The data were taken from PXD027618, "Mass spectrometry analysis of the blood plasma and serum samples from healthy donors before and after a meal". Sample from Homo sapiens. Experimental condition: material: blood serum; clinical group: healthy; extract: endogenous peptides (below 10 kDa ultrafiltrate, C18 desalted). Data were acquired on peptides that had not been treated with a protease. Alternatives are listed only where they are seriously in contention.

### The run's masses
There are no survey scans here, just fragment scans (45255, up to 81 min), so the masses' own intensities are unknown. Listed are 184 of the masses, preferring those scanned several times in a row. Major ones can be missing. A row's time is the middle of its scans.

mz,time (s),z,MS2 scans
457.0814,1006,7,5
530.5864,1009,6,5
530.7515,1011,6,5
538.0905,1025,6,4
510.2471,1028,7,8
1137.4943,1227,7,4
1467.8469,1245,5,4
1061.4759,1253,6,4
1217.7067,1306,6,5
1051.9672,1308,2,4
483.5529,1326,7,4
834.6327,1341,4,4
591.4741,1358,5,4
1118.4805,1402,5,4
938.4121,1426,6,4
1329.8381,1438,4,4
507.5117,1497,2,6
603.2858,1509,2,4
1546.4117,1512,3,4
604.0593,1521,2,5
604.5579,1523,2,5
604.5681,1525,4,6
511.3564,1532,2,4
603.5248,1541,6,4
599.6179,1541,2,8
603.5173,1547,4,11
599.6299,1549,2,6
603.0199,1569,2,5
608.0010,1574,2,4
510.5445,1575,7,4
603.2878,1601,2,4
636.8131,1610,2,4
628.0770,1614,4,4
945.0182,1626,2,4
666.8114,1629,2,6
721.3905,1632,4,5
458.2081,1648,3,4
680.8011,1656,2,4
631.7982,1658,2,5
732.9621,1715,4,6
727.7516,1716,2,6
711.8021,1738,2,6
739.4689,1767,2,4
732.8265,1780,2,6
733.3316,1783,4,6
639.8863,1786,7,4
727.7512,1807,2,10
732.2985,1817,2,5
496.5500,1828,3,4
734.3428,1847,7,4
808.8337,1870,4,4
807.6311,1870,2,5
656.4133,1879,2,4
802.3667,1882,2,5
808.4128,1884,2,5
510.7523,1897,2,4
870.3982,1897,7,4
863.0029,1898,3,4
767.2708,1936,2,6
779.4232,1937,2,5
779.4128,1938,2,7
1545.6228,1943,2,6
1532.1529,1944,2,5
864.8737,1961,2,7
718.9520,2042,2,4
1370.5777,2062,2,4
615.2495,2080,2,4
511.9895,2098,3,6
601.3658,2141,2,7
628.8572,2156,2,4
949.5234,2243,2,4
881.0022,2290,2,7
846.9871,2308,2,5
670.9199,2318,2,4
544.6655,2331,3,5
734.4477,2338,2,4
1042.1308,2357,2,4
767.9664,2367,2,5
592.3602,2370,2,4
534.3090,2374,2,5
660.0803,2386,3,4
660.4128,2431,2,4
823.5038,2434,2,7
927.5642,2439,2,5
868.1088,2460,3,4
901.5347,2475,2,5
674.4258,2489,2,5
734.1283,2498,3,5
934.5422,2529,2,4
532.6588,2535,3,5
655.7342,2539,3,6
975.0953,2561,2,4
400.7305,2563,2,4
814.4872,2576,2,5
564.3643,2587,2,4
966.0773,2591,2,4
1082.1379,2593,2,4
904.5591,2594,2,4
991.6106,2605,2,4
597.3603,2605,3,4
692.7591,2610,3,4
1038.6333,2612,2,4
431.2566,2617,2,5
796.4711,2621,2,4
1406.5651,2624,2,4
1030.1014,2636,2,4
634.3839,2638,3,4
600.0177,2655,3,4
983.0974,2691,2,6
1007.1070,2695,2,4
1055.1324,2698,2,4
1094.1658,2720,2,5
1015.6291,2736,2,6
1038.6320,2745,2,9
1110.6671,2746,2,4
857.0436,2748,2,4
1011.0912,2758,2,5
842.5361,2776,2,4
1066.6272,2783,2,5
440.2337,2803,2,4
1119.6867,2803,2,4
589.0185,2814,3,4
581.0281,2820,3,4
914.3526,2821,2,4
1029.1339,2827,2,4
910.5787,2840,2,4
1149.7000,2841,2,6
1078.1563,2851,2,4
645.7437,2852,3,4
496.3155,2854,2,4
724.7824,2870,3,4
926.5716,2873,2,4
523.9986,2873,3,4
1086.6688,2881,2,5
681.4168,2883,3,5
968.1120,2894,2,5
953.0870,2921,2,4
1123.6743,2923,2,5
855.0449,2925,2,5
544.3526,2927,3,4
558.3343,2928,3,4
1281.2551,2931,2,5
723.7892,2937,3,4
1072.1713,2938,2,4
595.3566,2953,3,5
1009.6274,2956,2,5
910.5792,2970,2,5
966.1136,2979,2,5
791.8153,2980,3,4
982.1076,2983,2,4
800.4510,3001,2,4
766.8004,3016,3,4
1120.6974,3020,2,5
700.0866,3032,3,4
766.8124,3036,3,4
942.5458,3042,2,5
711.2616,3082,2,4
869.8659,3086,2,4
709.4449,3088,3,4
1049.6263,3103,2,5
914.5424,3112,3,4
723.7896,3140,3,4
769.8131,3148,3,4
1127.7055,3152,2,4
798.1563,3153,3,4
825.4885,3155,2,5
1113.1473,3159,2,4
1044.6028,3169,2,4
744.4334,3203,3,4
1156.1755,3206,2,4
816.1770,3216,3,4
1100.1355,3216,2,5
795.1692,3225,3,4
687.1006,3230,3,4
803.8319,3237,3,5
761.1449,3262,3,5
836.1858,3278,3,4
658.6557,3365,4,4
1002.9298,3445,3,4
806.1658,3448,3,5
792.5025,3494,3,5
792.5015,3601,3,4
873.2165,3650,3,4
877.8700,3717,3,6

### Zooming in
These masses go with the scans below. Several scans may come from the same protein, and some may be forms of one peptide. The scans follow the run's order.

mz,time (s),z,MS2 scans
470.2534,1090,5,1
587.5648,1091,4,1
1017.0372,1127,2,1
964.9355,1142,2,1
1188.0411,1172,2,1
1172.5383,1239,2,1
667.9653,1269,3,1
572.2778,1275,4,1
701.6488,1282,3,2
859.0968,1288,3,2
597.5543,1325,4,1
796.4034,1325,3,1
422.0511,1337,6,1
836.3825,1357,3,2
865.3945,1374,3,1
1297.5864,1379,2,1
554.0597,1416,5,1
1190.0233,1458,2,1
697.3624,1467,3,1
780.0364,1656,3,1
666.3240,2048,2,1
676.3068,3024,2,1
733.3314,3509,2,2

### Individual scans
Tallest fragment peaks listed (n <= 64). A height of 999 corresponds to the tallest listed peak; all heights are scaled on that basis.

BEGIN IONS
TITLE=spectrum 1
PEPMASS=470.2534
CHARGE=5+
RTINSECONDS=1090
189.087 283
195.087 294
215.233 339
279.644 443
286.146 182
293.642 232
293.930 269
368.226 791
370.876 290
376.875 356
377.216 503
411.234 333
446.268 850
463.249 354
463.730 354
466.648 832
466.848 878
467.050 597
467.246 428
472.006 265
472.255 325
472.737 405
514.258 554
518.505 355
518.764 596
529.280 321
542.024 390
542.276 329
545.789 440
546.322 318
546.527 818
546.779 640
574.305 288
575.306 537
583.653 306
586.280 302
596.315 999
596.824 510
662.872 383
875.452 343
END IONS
Leading candidate: REYHTEKLVTSKGDKELRTG
Probability: 90%
Alternatives: nothing close
Identified fragments: y11++ (596.315); p-NH3^5 (466.848); y4 (446.268); p-H2O^5 (466.648); p-NH3^5 isotope (467.050); y5 (575.306); y11++ isotope (596.824); y5-NH3++ (279.644); y10++ (545.789); p-NH3^5 2nd isotope (467.246); b7++ (472.737); b7-H2O++ (463.730); y8 (875.452); b8++ (529.280); b4 (586.280); b4++ (293.642); b2 (286.146)

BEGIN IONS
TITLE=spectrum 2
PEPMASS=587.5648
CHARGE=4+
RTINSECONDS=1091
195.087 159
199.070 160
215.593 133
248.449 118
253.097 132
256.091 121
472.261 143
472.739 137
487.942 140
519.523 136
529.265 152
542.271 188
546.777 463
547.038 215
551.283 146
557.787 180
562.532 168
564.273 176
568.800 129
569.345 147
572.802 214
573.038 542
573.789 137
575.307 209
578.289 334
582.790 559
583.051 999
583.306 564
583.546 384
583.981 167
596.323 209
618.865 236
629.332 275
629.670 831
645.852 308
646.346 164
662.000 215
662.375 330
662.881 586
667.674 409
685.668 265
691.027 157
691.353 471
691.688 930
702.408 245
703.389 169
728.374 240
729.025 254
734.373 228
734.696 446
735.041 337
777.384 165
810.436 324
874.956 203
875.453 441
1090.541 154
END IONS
Same neutral mass as scan 1, at another charge and at about the same time. Shared peaks include scan 1's b7++, y5, y8 and y11++.
Leading candidate: REYHTEKLVTSKGDKELRTG
Probability: 90%
Alternatives: nothing close
Identified fragments: p-H2O++++ (583.051); p-NH3++++ (583.306); y8 (875.453); y12++ (645.852); b10++ (629.332); y13++ (702.408); b12-NH3++ (728.374); y5 (575.307); y11++ (596.323); y6 (703.389); y12++ isotope (646.346); b8++ (529.265); b7++ (472.739)

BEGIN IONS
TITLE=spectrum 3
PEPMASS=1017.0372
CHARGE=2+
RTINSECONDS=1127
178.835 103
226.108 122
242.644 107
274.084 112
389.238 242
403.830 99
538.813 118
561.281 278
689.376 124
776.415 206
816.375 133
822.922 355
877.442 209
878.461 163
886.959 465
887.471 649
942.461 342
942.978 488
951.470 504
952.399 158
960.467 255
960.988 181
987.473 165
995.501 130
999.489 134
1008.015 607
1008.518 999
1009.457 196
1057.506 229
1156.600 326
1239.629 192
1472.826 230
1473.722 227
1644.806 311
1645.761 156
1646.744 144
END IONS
Leading candidate: REYHTEKLVTSKGDKEL
Probability: 99%
Alternatives: nothing close
Identified fragments: p-NH3++ (1008.518); b15++ isotope (887.471); p-H2O++ (1008.015); b16++ (951.470); b16-NH3++ (942.978); b15++ (886.959); b14++ (822.922); b16-H2O++ (942.461); b9 (1156.600); b14 (1644.806); y5 (561.281); y3 (389.238); b12 (1472.826); b8 (1057.506); y8 (877.442); y7 (776.415); b10-H2O (1239.629); b15-NH3++ (878.461); b6 (816.375); y6 (689.376)

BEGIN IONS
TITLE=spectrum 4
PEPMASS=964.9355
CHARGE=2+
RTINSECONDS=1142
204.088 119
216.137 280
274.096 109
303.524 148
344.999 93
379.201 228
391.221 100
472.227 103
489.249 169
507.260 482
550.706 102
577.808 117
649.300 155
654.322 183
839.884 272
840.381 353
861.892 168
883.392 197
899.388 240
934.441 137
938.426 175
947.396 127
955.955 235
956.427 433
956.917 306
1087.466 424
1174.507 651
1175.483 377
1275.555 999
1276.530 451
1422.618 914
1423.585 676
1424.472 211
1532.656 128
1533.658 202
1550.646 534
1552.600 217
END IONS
Leading candidate: YSKQFTSSTSYNRGDST
Probability: 99%
Alternatives: nothing close
Identified fragments: y12 (1275.555); y13 (1422.618); y11 (1174.507); y14 (1550.646); b4 (507.260); p-NH3++ (956.427); y10 (1087.466); y15++ isotope (840.381); p-NH3++ isotope (956.917); internal-SK (216.137); y15++ (839.884); y8 (899.388); p-H2O++ (955.955); b3 (379.201); b13-NH3 (1533.658); y16++ (883.392); b5 (654.322); b4-H2O (489.249); b15++ (861.892); y6 (649.300)

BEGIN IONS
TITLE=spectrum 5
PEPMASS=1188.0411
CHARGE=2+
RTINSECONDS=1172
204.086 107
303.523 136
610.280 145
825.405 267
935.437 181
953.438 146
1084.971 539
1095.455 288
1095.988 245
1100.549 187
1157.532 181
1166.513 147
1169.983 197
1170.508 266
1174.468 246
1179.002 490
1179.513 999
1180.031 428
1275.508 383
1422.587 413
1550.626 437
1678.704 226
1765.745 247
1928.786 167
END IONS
Compared with scan 4, the neutral mass is about 446.21 Da heavier. The peaks in common include scan 4's y13 and y14. Shifted by that mass: scan 4's b3 to 825.405 (b8 here), b5 to 1100.549 (b10 here).
Leading candidate: GKSSSYSKQFTSSTSYNRGDST
Probability: 90%
Alternatives: nothing close
Identified fragments: p-NH3++ (1179.513); b20++ (1084.971); p-H2O++ (1179.002); y14 (1550.626); p-NH3++ isotope (1180.031); y13 (1422.587); y12 (1275.508); y20++ (1095.455); b8 (825.405); y16 (1765.745); y11 (1174.468); y15 (1678.704); b10 (1100.549); b9-H2O (935.437); y17 (1928.786); b9 (953.438); b6 (610.280)

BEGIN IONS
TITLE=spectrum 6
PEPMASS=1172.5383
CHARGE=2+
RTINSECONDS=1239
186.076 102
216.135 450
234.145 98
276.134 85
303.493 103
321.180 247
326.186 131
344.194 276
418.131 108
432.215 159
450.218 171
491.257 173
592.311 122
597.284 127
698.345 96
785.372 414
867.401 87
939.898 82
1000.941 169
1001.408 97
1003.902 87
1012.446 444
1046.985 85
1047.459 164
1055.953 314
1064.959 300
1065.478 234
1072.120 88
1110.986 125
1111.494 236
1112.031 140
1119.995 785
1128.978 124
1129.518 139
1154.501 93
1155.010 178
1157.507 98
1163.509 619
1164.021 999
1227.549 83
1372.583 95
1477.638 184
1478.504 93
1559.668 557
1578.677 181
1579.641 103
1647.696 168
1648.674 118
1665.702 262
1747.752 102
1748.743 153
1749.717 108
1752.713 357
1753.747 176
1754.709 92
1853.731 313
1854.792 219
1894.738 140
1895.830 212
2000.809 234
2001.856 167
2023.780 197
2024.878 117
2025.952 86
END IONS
Leading candidate: SKQFTSSTSYNRGDSTFESKS
Probability: 99%
Alternatives: nothing close
Identified fragments: p-NH3++ (1164.021); b20++ (1119.995); p-H2O++ (1163.509); b14 (1559.668); b2 (216.135); b18++ (1012.446); y7 (785.372); y16 (1752.713); b19++ (1055.953); y17 (1853.731); y19++ (1064.959); b3 (344.194); y15 (1665.702); y3 (321.180); b20-NH3++ (1111.494); y19++ isotope (1065.478); y18 (2000.809); y13 (1477.638); y14 (1578.677); b4 (491.257); y4 (450.218); y18++ (1000.941); y15-H2O (1647.696); b19-NH3++ (1047.459); y4-H2O (432.215); b16 isotope (1748.743); b3-H2O (326.186); y5 (597.284); b20-H2O++ (1110.986); y20++ (1128.978); b5 (592.311); y15-NH3 (1648.674); b16 (1747.752); y2 (234.145); y6 (698.345); y12-H2O (1372.583); b8 (867.401); b18-NH3++ (1003.902); internal-QF (276.134); b19-H2O++ (1046.985); y11 (1227.549)

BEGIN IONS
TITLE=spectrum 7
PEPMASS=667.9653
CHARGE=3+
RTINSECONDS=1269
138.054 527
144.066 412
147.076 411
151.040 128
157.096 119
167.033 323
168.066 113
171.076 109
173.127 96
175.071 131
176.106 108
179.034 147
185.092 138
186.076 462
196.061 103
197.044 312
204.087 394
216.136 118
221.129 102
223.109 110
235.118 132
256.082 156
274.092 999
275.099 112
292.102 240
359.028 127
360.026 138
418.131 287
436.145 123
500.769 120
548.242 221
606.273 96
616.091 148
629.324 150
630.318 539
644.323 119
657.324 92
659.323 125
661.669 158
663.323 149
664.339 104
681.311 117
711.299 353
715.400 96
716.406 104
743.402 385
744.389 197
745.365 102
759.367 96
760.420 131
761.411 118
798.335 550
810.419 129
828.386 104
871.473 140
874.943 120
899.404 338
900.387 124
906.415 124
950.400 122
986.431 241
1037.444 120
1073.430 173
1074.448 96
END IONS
Leading candidate: SSYSKQFTSSTSYNRGDS
Probability: 99%
Alternatives: nothing close
Identified fragments: y7 (798.335); a2 (147.076); y6 (711.299); y8 (899.404); y9 (986.431); y5 (548.242); y10 (1073.430); b6-H2O (663.323); b2 (175.071); b6 (681.311); b7 (828.386); y10 isotope (1074.448)

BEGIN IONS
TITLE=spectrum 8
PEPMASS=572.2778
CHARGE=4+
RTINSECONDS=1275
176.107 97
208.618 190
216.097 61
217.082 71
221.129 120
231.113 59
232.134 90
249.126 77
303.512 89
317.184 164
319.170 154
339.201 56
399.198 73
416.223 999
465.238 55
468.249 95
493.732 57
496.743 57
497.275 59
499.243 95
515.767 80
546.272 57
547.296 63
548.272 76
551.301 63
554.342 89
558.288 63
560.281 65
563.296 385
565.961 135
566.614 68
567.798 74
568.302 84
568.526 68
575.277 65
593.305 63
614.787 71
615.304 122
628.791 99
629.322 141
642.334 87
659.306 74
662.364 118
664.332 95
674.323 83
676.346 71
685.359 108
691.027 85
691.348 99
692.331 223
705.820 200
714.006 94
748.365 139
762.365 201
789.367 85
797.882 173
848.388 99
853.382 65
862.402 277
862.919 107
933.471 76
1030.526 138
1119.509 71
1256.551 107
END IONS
Leading candidate: FTNTKESSSHHPGIAEFPSRG
Probability: 99%
Alternatives: nothing close
Identified fragments: y4 (416.223); y5 (563.296); b16++ (862.402); y6 (692.331); b14++ (762.365); b13++ (705.820); y4++ (208.618); b15++ (797.882); y3 (319.170); y10 (1030.526); internal-PGIAEF (615.304); a2 (221.129); b11 (1256.551); b11++ (628.791); internal-PGIAE (468.249); y2 (232.134); b15-NH3++ (789.367); y6-H2O (674.323); y10++ (515.767); b2 (249.126); y9 (933.471); y4-NH3 (399.198); internal-ES (217.082); b10 (1119.509); b16+++ (575.277); b16-H2O++ (853.382); internal-TN (216.097); b2-H2O (231.113); y5-NH3 (546.272); internal-PGIA (339.201)

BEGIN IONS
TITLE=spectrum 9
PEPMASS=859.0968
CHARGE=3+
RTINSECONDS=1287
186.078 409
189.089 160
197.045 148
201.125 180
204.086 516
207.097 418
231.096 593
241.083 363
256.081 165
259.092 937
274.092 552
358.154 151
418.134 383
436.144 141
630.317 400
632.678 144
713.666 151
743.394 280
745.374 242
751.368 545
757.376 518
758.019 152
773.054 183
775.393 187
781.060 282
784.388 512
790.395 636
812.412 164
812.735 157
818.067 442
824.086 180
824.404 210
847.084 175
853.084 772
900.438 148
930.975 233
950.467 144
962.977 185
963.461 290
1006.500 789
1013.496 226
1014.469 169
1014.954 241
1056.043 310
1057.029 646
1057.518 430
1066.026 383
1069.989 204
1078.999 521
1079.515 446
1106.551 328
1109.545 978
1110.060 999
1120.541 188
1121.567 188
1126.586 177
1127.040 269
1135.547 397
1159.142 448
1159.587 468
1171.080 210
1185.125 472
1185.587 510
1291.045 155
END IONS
Leading candidate: EEVSGNVSPGTRREYHTEKLVTS
Probability: 90%
Alternatives: nothing close
Identified fragments: y20++ isotope (1110.060); y20++ (1109.545); b2 (259.092); p-H2O+++ (853.084); y19-H2O++ (1057.029); a2 (231.096); y12-NH3++ (751.368); b19++ (1078.999); b21++ (1185.125); y21++ (1159.142); b19++ isotope (1079.515); b11 (1057.518); y2 (207.097); b20++ (1135.547); y19++ (1066.026); b2-H2O (241.083); b20-NH3++ (1127.040); b18++ (1014.954); y16++ (930.975); b19-H2O++ (1069.989); y21+++ (773.054); internal-VT (201.125); b20-H2O++ (1126.586); y2-H2O (189.089); b3 (358.154); b17++ (950.467)

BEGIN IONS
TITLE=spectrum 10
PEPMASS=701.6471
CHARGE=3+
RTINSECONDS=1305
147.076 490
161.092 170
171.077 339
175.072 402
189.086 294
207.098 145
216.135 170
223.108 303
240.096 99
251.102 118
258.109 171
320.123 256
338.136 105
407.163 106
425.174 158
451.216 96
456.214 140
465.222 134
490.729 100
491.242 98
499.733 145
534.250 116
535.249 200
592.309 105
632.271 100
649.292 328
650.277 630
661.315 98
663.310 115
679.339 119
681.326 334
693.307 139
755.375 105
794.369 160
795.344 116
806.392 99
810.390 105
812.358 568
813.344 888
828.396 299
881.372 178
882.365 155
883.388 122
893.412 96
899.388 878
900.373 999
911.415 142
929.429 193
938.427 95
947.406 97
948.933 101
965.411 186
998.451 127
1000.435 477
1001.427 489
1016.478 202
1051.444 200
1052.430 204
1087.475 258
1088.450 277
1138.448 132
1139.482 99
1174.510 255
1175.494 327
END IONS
Relative to scan 7, the neutral mass is about 101.05 Da heavier. The peaks in common include scan 7's b2, b6 and b7. Moved by the same mass: that scan's y5 to 649.292 (y6 here), y6 to 812.358 (y7 here), y7 to 899.388 (y8 here), y8 to 1000.435 (y9 here), y9 to 1087.475 (y10 here).
Leading candidate: SSYSKQFTSSTSYNRGDST
Probability: 99%
Alternatives: nothing close
Identified fragments: y8 (899.388); y7 (812.358); a2 (147.076); y9 isotope (1001.427); y9 (1000.435); b2 (175.072); b6 (681.326); y6 (649.292); y11 isotope (1175.494); internal-SY-CO (223.108); b7 (828.396); y2-H2O (189.086); y10 (1087.475); b3-H2O (320.123); y11 (1174.510); b9 (1016.478); y5 (535.249); b8 (929.429); y8-H2O (881.372); internal-SK (216.135); b4 (425.174); y8-NH3 (882.365); b9-H2O++ (499.733); y2 (207.098); b8-H2O (911.415); b8-H2O++ (456.214); b8++ (465.222); b9-H2O (998.451); y16++ (883.388); internal-SY (251.102); y7-NH3 (795.344); b6-H2O (663.310); b4-H2O (407.163); b7-H2O (810.390); b3 (338.136); b17++ (948.933); y6-NH3 (632.271); internal-YNRG (491.242)

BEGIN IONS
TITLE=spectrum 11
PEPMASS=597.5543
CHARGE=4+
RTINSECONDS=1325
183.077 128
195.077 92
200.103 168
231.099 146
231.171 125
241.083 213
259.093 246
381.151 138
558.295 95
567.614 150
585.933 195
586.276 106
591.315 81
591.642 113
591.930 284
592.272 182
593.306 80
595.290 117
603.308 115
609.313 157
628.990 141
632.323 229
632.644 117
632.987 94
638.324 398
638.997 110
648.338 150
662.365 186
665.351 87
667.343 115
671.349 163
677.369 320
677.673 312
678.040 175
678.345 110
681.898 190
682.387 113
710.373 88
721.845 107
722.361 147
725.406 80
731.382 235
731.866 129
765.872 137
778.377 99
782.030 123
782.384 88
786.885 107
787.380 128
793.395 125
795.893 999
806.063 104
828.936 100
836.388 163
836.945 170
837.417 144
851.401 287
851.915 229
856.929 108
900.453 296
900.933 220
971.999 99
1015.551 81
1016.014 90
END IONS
Relative to scan 9, the neutral mass is about 188.08 Da lighter. The peaks in common include that scan's b2. Shifted by that mass, divided by the ion's charge: that scan's y16++ to 836.945 (y14++ here), y19++ to 971.999 (y17++ here), y21+++ to 710.373 (y19+++ here).
Leading candidate: EEVSGNVSPGTRREYHTEKLV
Probability: 90%
Alternatives: nothing close
Identified fragments: y18+++ (677.369); b2 (259.093); b2-H2O (241.083); y14++ (836.945); y17+++ (648.338); a2 (231.099); y2 (231.171); y13++ (793.395); y15+++ isotope (591.642); y17++ (971.999); y14+++ (558.295); y19+++ (710.373); y18++ (1015.551); y15+++ (591.315); p-NH3++++ (593.306)

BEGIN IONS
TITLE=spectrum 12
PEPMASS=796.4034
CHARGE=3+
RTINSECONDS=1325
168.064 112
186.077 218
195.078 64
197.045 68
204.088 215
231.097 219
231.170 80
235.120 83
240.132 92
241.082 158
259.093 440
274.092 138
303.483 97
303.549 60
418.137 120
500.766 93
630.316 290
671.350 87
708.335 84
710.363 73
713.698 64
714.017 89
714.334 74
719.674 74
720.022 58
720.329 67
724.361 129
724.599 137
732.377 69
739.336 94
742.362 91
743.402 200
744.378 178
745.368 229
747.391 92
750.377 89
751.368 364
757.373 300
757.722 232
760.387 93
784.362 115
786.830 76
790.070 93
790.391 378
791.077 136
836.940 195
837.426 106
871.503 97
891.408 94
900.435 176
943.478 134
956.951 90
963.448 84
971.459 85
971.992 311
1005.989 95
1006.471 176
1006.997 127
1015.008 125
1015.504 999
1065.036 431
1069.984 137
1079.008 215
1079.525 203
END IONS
Same neutral mass as scan 11, in a different charge state and at about the same time. Recurring here: scan 11's b2, y2, y14++, y17++ and y19+++.
Leading candidate: EEVSGNVSPGTRREYHTEKLV
Probability: 90%
Alternatives: nothing close
Identified fragments: y18++ (1015.504); b2 (259.093); y19++ (1065.036); p-H2O+++ (790.391); y17++ (971.992); a2 (231.097); b19++ (1079.008); b19++ isotope (1079.525); y14++ (836.940); b18-NH3++ (1006.471); b2-H2O (241.082); b19-H2O++ (1069.984); y16++ (943.478); y18-NH3++ (1006.997); b18++ (1015.008); b8-H2O (784.362); b18-H2O++ (1005.989); b16-NH3++ (891.408); y8-H2O++ (500.766); y17-NH3++ (963.448); y2 (231.170); y19+++ (710.363)

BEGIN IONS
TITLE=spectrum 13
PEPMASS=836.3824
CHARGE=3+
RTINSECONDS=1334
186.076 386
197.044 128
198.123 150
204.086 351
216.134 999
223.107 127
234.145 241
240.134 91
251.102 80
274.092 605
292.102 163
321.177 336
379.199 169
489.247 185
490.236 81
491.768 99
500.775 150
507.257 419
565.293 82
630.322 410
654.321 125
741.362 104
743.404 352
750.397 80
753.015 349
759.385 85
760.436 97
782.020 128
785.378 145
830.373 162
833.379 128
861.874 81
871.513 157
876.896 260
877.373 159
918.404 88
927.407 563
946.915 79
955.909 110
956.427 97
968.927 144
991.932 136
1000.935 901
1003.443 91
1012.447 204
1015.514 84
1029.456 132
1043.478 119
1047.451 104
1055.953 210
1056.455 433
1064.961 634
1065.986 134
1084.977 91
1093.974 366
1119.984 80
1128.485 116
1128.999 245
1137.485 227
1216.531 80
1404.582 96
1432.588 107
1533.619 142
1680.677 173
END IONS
Relative to scan 6, the neutral mass is about 163.06 Da heavier. The peaks in common include that scan's y2, y3, y7, y18++, y19++ and y20++. Moved by the same mass, divided by the ion's charge: scan 6's b2 to 379.199 (b3 here), b3 to 507.257 (b4 here), b4 to 654.321 (b5 here), b18++ to 1093.974 (b19++ here), b19++ to 1137.485 (b20++ here).
Leading candidate: YSKQFTSSTSYNRGDSTFESKS
Probability: 99%
Alternatives: nothing close
Identified fragments: y2-H2O (216.134); y18++ (1000.935); y19++ (1064.961); y17++ (927.407); y19-NH3++ (1056.455); b4 (507.257); b19++ (1093.974); y20+++ (753.015); y3 (321.177); y16++ (876.896); y20++ (1128.999); y2 (234.145); b20++ (1137.485); y19-H2O++ (1055.953); b9-H2O (1012.447); b4-H2O (489.247); b3 (379.199); p-H2O+++ (830.373); y7 (785.378); y18-H2O++ (991.932); b18++ (1029.456); y15++ (833.379); y21+++ (782.020); a2 (223.107); b5 (654.321); b20-H2O++ (1128.485); b17++ (955.909); b19-H2O++ (1084.977); y17-H2O++ (918.404); b4-NH3 (490.236); b15++ (861.874); y20-H2O++ (1119.984); b2 (251.102); b17-H2O++ (946.915)

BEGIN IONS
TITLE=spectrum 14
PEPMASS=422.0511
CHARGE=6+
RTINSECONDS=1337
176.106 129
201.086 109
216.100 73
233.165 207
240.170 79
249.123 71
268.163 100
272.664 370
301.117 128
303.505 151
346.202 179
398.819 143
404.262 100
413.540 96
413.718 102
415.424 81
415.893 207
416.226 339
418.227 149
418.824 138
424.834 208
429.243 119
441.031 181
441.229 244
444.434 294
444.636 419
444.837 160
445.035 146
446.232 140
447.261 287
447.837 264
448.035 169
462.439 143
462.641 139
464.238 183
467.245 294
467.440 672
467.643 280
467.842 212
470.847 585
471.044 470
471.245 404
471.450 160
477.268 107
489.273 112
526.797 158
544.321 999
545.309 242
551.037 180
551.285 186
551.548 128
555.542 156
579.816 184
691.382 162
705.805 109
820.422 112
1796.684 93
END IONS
Leading candidate: IFTNTKESSSHHPGIAEFPSRGK
Probability: 90%
Alternatives: nothing close
Identified fragments: y5 (544.321); y5++ (272.664); y4 (447.261); a2 (233.165); y11++ (579.816); y6++ (346.202); y6 (691.382); y8++ (446.232); y4-H2O (429.243); y7 (820.422); internal-PGI (268.163)

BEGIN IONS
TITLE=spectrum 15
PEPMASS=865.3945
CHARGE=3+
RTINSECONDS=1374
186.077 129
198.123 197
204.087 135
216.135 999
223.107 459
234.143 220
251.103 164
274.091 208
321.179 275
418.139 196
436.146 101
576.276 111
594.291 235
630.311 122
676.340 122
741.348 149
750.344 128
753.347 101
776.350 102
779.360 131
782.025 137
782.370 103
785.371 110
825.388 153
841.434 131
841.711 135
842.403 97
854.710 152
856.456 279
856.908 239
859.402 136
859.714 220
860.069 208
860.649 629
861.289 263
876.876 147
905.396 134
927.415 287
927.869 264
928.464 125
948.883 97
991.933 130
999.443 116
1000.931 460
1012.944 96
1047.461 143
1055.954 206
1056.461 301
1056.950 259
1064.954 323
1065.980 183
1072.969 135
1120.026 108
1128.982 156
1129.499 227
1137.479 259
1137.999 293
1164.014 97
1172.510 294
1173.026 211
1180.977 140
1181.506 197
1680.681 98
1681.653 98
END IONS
Against scan 13, this peptide measures about 87.04 Da heavier. The peaks in common include that scan's y3, y7, y16++, y17++, y18++, y19++, y20++ and y21+++. Moved by the same mass, divided by the ion's charge: scan 13's b4 to 594.291 (b5 here), b5 to 741.348 (b6 here), b15++ to 905.396 (b16++ here), b17++ to 999.443 (b18++ here), b18++ to 1072.969 (b19++ here).
Leading candidate: SYSKQFTSSTSYNRGDSTFESKS
Probability: 99%
Alternatives: nothing close
Identified fragments: y2-H2O (216.135); y18++ (1000.931); a2 (223.107); y19++ (1064.954); y19-NH3++ (1056.461); y21++ (1172.510); b20++ isotope (1137.999); y17++ (927.415); y3 (321.179); y19-NH3++ isotope (1056.950); b20++ (1137.479); b5 (594.291); y20++ isotope (1129.499); p-NH3+++ (859.714); y2 (234.143); y21++ isotope (1173.026); y19-H2O++ (1055.954); b2 (251.103); y20++ (1128.982); b7-NH3 (825.388); b6 (741.348); y16++ (876.876); b21++ (1180.977); y21+++ (782.025); p-H2O+++ (859.402); b19++ (1072.969); b16++ (905.396); y18-H2O++ (991.933); b18++ (999.443); b5-H2O (576.276); y7 (785.371); y20-H2O++ (1120.026); y21+++ isotope (782.370); y21-NH3++ (1164.014); b17++ (948.883); b7 (842.403)

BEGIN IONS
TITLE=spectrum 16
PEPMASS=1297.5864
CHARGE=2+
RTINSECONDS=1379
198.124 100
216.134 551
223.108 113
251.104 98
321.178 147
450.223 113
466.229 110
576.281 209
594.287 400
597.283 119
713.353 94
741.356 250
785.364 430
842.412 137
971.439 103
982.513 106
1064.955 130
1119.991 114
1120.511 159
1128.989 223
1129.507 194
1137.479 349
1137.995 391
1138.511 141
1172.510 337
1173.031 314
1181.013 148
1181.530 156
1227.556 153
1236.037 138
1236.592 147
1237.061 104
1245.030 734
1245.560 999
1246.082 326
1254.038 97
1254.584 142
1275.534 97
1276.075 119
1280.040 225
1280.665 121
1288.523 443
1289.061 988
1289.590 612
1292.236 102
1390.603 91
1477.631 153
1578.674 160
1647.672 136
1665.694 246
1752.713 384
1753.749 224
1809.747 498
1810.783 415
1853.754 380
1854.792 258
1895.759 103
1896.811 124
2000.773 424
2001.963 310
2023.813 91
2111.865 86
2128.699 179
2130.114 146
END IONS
The same neutral mass as scan 15, in a different charge state and at about the same time. Shared peaks include scan 15's b6, b7, b20++, y3, y7, y19++, y20++ and y21++.
Leading candidate: SYSKQFTSSTSYNRGDSTFESKS
Probability: 99%
Alternatives: nothing close
Identified fragments: y22-NH3++ (1245.560); p-NH3++ (1289.061); b22++ (1245.030); y2-H2O (216.134); b16 (1809.747); p-H2O++ (1288.523); y7 (785.364); y18 (2000.773); b5 (594.287); b20++ isotope (1137.995); y16 (1752.713); y17 (1853.754); b20++ (1137.479); y21++ (1172.510); y22-NH3++ isotope (1246.082); y21++ isotope (1173.031); b6 (741.356); y15 (1665.694); y20++ (1128.989); b5-H2O (576.281); y20++ isotope (1129.507); y14 (1578.674); y20-NH3++ (1120.511); b21++ isotope (1181.530); y13 (1477.631); y11 (1227.556); b21++ (1181.013); b22-NH3++ (1236.592); y3 (321.178); b20++ 2nd isotope (1138.511); b22-H2O++ (1236.037); b7 (842.412); y15-H2O (1647.672); y19++ (1064.955); b17 (1896.811); y5 (597.283); y20-H2O++ (1119.991); a2 (223.108); y4 (450.223); b4 (466.229); b2 (251.104); y22++ (1254.038); a6 (713.353); y12 (1390.603); y19-NH3 (2111.865)

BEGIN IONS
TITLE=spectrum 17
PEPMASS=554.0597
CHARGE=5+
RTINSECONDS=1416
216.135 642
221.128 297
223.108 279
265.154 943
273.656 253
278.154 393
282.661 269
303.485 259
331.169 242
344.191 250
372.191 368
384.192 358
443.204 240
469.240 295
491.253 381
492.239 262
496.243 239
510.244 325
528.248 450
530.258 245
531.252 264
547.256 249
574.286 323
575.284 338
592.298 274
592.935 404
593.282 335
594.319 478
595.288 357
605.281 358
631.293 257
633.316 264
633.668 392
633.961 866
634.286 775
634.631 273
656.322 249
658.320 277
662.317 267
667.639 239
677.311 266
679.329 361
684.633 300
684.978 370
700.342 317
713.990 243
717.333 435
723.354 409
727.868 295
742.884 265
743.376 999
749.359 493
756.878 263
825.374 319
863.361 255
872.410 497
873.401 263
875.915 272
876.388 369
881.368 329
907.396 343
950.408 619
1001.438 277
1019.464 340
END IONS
Against scan 6, this peptide measures about 422.20 Da heavier. Shared peaks include scan 6's b2, b3, b4 and b5. Shifted by that mass: that scan's y3 to 743.376 (y6 here), y4 to 872.410 (y7 here), y5 to 1019.464 (y8 here).
Leading candidate: SKQFTSSTSYNRGDSTFESKSYKM
Probability: 99%
Alternatives: nothing close
Identified fragments: y6 (743.376); y16+++ (633.961); y16+++ isotope (634.286); b2 (216.135); y16++ (950.408); y7 (872.410); b7-NH3 (749.359); y4 (528.248); y2 (278.154); b4 (491.253); y6++ (372.191); b6 (679.329); y10-H2O++ (595.288); y8 (1019.464); b5-NH3 (575.284); y8++ (510.244); b5-H2O (574.286); y14++ (825.374); y8-H2O (1001.438); b5 (592.298); y16+++ 2nd isotope (634.631); b6-NH3 (662.317); y7 isotope (873.401); internal-FESK (492.239); b3 (344.191); y5 (656.322); b6-H2O++ (331.169); internal-NRGD (443.204); y17+++ (667.639)

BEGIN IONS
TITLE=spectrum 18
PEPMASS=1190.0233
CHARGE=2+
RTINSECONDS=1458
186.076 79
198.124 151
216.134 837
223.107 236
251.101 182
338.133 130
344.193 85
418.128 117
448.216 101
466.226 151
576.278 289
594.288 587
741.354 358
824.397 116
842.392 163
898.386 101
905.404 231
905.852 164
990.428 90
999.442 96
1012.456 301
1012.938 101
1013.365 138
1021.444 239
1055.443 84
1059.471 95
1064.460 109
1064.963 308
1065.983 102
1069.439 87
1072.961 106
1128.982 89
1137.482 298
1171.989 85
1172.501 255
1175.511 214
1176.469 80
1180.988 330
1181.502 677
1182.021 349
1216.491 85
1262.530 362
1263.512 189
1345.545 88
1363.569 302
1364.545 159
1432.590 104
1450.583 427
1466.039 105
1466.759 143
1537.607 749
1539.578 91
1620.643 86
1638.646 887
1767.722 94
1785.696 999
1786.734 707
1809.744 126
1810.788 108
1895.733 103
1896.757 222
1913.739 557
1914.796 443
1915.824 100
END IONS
Compared with scan 16, this peptide measures about 215.13 Da lighter. Recurring here: that scan's b2, b4, b5, b6, b16 and b20++. Moved by the same mass: scan 16's y13 to 1262.530 (y11 here), y14 to 1363.569 (y12 here), y15 to 1450.583 (y13 here), y16 to 1537.607 (y14 here), y17 to 1638.646 (y15 here).
Leading candidate: SYSKQFTSSTSYNRGDSTFES
Probability: 99%
Alternatives: nothing close
Identified fragments: y16 (1785.696); y15 (1638.646); internal-SK (216.134); y14 (1537.607); p-NH3++ (1181.502); b5 (594.288); y17 (1913.739); y13 (1450.583); y11 (1262.530); b6 (741.354); p-NH3++ isotope (1182.021); p-H2O++ (1180.988); y19++ (1064.963); y12 (1363.569); y9 (1012.456); b20++ (1137.482); b5-H2O (576.278); y18++ (1021.444); a2 (223.107); b16++ (905.404); y17-NH3 (1896.757); y10 (1175.511); y11 isotope (1263.512); b2 (251.101); b7 (842.392); b4 (466.226); internal-SK-H2O (198.124); b3 (338.133); b16 (1809.744); b7-H2O (824.397); b19-NH3++ (1064.460); b19++ (1072.961); y13-H2O (1432.590); y17-H2O (1895.733); y18-NH3++ (1012.938); b4-H2O (448.216); y8 (898.386); b18++ (999.442); y16-H2O (1767.722); b18-H2O++ (990.428); b20-NH3++ (1128.982); y12-H2O (1345.545); y15-H2O (1620.643); internal-SKQ (344.193)

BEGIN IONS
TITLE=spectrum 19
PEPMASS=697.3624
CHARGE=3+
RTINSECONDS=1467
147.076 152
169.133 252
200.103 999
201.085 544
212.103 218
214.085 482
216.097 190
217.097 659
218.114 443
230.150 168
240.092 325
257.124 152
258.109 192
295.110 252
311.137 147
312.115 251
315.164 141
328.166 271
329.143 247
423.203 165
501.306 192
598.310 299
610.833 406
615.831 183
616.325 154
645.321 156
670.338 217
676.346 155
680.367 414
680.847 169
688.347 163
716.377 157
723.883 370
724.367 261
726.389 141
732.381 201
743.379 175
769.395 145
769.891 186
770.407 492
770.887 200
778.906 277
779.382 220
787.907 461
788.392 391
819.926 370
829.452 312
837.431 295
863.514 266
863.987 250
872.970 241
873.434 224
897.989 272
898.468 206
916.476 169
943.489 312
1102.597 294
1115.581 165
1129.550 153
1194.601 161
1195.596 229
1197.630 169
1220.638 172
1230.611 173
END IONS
Leading candidate: TKTAKDALSSVQESQVAQQA
Probability: 99%
Alternatives: nothing close
Identified fragments: y2-H2O (200.103); y2-NH3 (201.085); b15++ (787.907); y2 (218.114); b13++ (680.367); b14++ (723.883); b8 (829.452); b16++ (837.431); b11 (1102.597); b15-H2O++ (778.906); y3-H2O (328.166); y3-NH3 (329.143); b17++ (872.970); b15-NH3++ (779.382); b9-H2O (898.468); b12++ (615.831); b9 (916.476); b2 (230.150); b7 (716.377); b12++ isotope (616.325); internal-AKD (315.164)

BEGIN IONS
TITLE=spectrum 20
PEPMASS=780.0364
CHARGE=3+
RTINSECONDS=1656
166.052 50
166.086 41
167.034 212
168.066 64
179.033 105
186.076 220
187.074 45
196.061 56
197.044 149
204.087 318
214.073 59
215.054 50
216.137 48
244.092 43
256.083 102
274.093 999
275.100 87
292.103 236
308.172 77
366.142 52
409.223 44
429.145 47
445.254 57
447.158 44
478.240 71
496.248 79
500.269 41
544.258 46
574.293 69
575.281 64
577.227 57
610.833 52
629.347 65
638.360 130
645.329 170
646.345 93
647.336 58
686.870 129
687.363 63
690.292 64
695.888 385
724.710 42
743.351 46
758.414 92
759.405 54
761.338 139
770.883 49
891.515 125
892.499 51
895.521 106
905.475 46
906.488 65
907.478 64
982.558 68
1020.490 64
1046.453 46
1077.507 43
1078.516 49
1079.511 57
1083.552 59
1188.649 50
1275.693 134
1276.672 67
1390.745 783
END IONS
Leading candidate: SVVGTAWTADSGEGDFLAEGGGVR
Probability: 90%
Alternatives: nothing close
Identified fragments: y7 (645.329); y8 (758.414); y6 (574.293); y10 (1020.490); y5 (445.254); y11 2nd isotope (1079.511); y8 isotope (759.405); y11 isotope (1078.516); y9 (905.475); y11 (1077.507)

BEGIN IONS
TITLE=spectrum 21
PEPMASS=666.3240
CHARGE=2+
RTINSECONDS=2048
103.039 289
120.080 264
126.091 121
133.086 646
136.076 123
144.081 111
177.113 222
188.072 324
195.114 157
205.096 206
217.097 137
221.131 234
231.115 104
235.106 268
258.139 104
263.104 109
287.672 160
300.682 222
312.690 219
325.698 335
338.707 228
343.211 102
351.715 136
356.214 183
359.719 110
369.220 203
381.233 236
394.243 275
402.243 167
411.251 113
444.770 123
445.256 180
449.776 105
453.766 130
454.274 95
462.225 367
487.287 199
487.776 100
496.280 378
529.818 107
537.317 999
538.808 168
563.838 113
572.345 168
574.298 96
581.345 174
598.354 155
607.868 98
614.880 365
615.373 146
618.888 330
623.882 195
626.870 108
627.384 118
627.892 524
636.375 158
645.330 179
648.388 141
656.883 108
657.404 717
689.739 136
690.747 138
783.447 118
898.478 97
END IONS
Leading candidate: DFGNDFVPPAPR
Probability: 99%
Alternatives: nothing close
Identified fragments: y5 (537.317); a2 (235.106); immonium F (120.080); y6 (636.375); y7 (783.447); b2 (263.104); y3 (343.211); y8 (898.478)

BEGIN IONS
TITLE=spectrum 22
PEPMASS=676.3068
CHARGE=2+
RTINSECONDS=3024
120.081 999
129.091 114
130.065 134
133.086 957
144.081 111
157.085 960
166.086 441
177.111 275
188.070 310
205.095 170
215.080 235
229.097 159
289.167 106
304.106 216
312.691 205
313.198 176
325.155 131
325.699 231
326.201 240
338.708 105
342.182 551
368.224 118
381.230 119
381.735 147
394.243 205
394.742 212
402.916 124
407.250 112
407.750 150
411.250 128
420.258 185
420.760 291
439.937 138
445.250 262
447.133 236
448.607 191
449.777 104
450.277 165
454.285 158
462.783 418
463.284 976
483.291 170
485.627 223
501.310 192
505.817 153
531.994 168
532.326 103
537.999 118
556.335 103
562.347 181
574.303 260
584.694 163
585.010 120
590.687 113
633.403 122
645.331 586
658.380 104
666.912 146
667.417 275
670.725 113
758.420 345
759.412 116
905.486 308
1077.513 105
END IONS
Leading candidate: EDSDM[Oxidation]LAAGGKIE
Probability: 75%
Alternatives: nothing close
Identified fragments: y7 (645.331); y8 (758.420); y9 (905.486); y6 (574.303); b4 (447.133); a3 (304.106); y8 isotope (759.412)

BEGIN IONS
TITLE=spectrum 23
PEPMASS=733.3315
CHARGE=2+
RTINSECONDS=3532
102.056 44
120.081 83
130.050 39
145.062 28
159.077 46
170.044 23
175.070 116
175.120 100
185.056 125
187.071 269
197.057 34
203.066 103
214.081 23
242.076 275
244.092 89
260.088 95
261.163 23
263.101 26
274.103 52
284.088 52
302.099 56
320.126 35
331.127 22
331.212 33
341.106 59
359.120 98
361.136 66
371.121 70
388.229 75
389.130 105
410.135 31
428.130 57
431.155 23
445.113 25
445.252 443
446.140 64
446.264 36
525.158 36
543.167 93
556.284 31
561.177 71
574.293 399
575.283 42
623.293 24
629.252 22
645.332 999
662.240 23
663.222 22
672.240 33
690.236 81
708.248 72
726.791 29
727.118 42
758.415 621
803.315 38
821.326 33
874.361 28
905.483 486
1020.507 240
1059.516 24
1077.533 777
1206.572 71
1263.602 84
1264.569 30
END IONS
Relative to scan 20, this peptide measures about 872.44 Da lighter. Shared peaks include that scan's y5, y6, y7, y8, y9 and y10.
Leading candidate: DSGEGDFLAEGGGVR
Probability: 99%
Alternatives: nothing close
Identified fragments: y7 (645.332); y11 (1077.533); y8 (758.415); y9 (905.483); y5 (445.252); y6 (574.293); b3-H2O (242.076); internal-GE (187.071); y10 (1020.507); b2-H2O (185.056); a2 (175.070); b4 (389.130); b2 (203.066); y1 (175.120); internal-GEGD (359.120); b3 (260.088); b6-H2O (543.167); internal-GEG (244.092); y13 (1263.602); immonium F (120.081); b7-H2O (690.236); y4 (388.229); b7 (708.248); b6 (561.177); y12 (1206.572); b4-H2O (371.121); a4 (361.136); internal-EGD (302.099); internal-EGD-H2O (284.088); internal-SGE (274.103); internal-GE-CO (159.077); immonium E (102.056); b8-H2O (803.315); internal-GDF (320.126); y3 (331.212); b8 (821.326); y6-H2O (556.284); b9-H2O (874.361); internal-SG (145.062); internal-DF (263.101); y13-H2O++ (623.293); y11-H2O (1059.516); internal-FL (261.163); internal-SGEG (331.127)

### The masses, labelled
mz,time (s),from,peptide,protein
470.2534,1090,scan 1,REYHTEKLVTSKGDKELRTG,FGA
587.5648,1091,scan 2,REYHTEKLVTSKGDKELRTG,FGA
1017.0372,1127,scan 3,REYHTEKLVTSKGDKEL,FGA
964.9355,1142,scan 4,YSKQFTSSTSYNRGDST,FGA
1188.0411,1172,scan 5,GKSSSYSKQFTSSTSYNRGDST,FGA
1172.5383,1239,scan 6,SKQFTSSTSYNRGDSTFESKS,FGA
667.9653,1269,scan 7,SSYSKQFTSSTSYNRGDS,FGA
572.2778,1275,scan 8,FTNTKESSSHHPGIAEFPSRG,FGA
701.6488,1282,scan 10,SSYSKQFTSSTSYNRGDST,FGA
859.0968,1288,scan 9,EEVSGNVSPGTRREYHTEKLVTS,FGA
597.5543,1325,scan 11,EEVSGNVSPGTRREYHTEKLV,FGA
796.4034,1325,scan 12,EEVSGNVSPGTRREYHTEKLV,FGA
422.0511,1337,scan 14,IFTNTKESSSHHPGIAEFPSRGK,FGA
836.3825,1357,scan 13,YSKQFTSSTSYNRGDSTFESKS,FGA
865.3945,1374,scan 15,SYSKQFTSSTSYNRGDSTFESKS,FGA
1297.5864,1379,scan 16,SYSKQFTSSTSYNRGDSTFESKS,FGA
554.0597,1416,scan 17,SKQFTSSTSYNRGDSTFESKSYKM,FGA
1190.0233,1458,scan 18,SYSKQFTSSTSYNRGDSTFES,FGA
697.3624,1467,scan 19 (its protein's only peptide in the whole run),TKTAKDALSSVQESQVAQQA,APOC3 (rests on one peptide)
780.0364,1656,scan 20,SVVGTAWTADSGEGDFLAEGGGVR,FGA
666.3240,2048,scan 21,DFGNDFVPPAPR,RTN4
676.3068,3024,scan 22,EDSDM[Oxidation]LAAGGKIE (uncertain),"RTN4, if the peptide is right"
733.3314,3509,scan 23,DSGEGDFLAEGGGVR,FGA

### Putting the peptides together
- Scans 1, 2, 3, 4, 5, 6, 7, 8, 9, 10, 11, 12, 13, 14, 15, 16, 17, 18, 20 and 23: 17 peptides of Fibrinogen alpha chain (FGA, P02671). These scans cover residues 12-35, 414-445 and 553-603 of its 866 residues.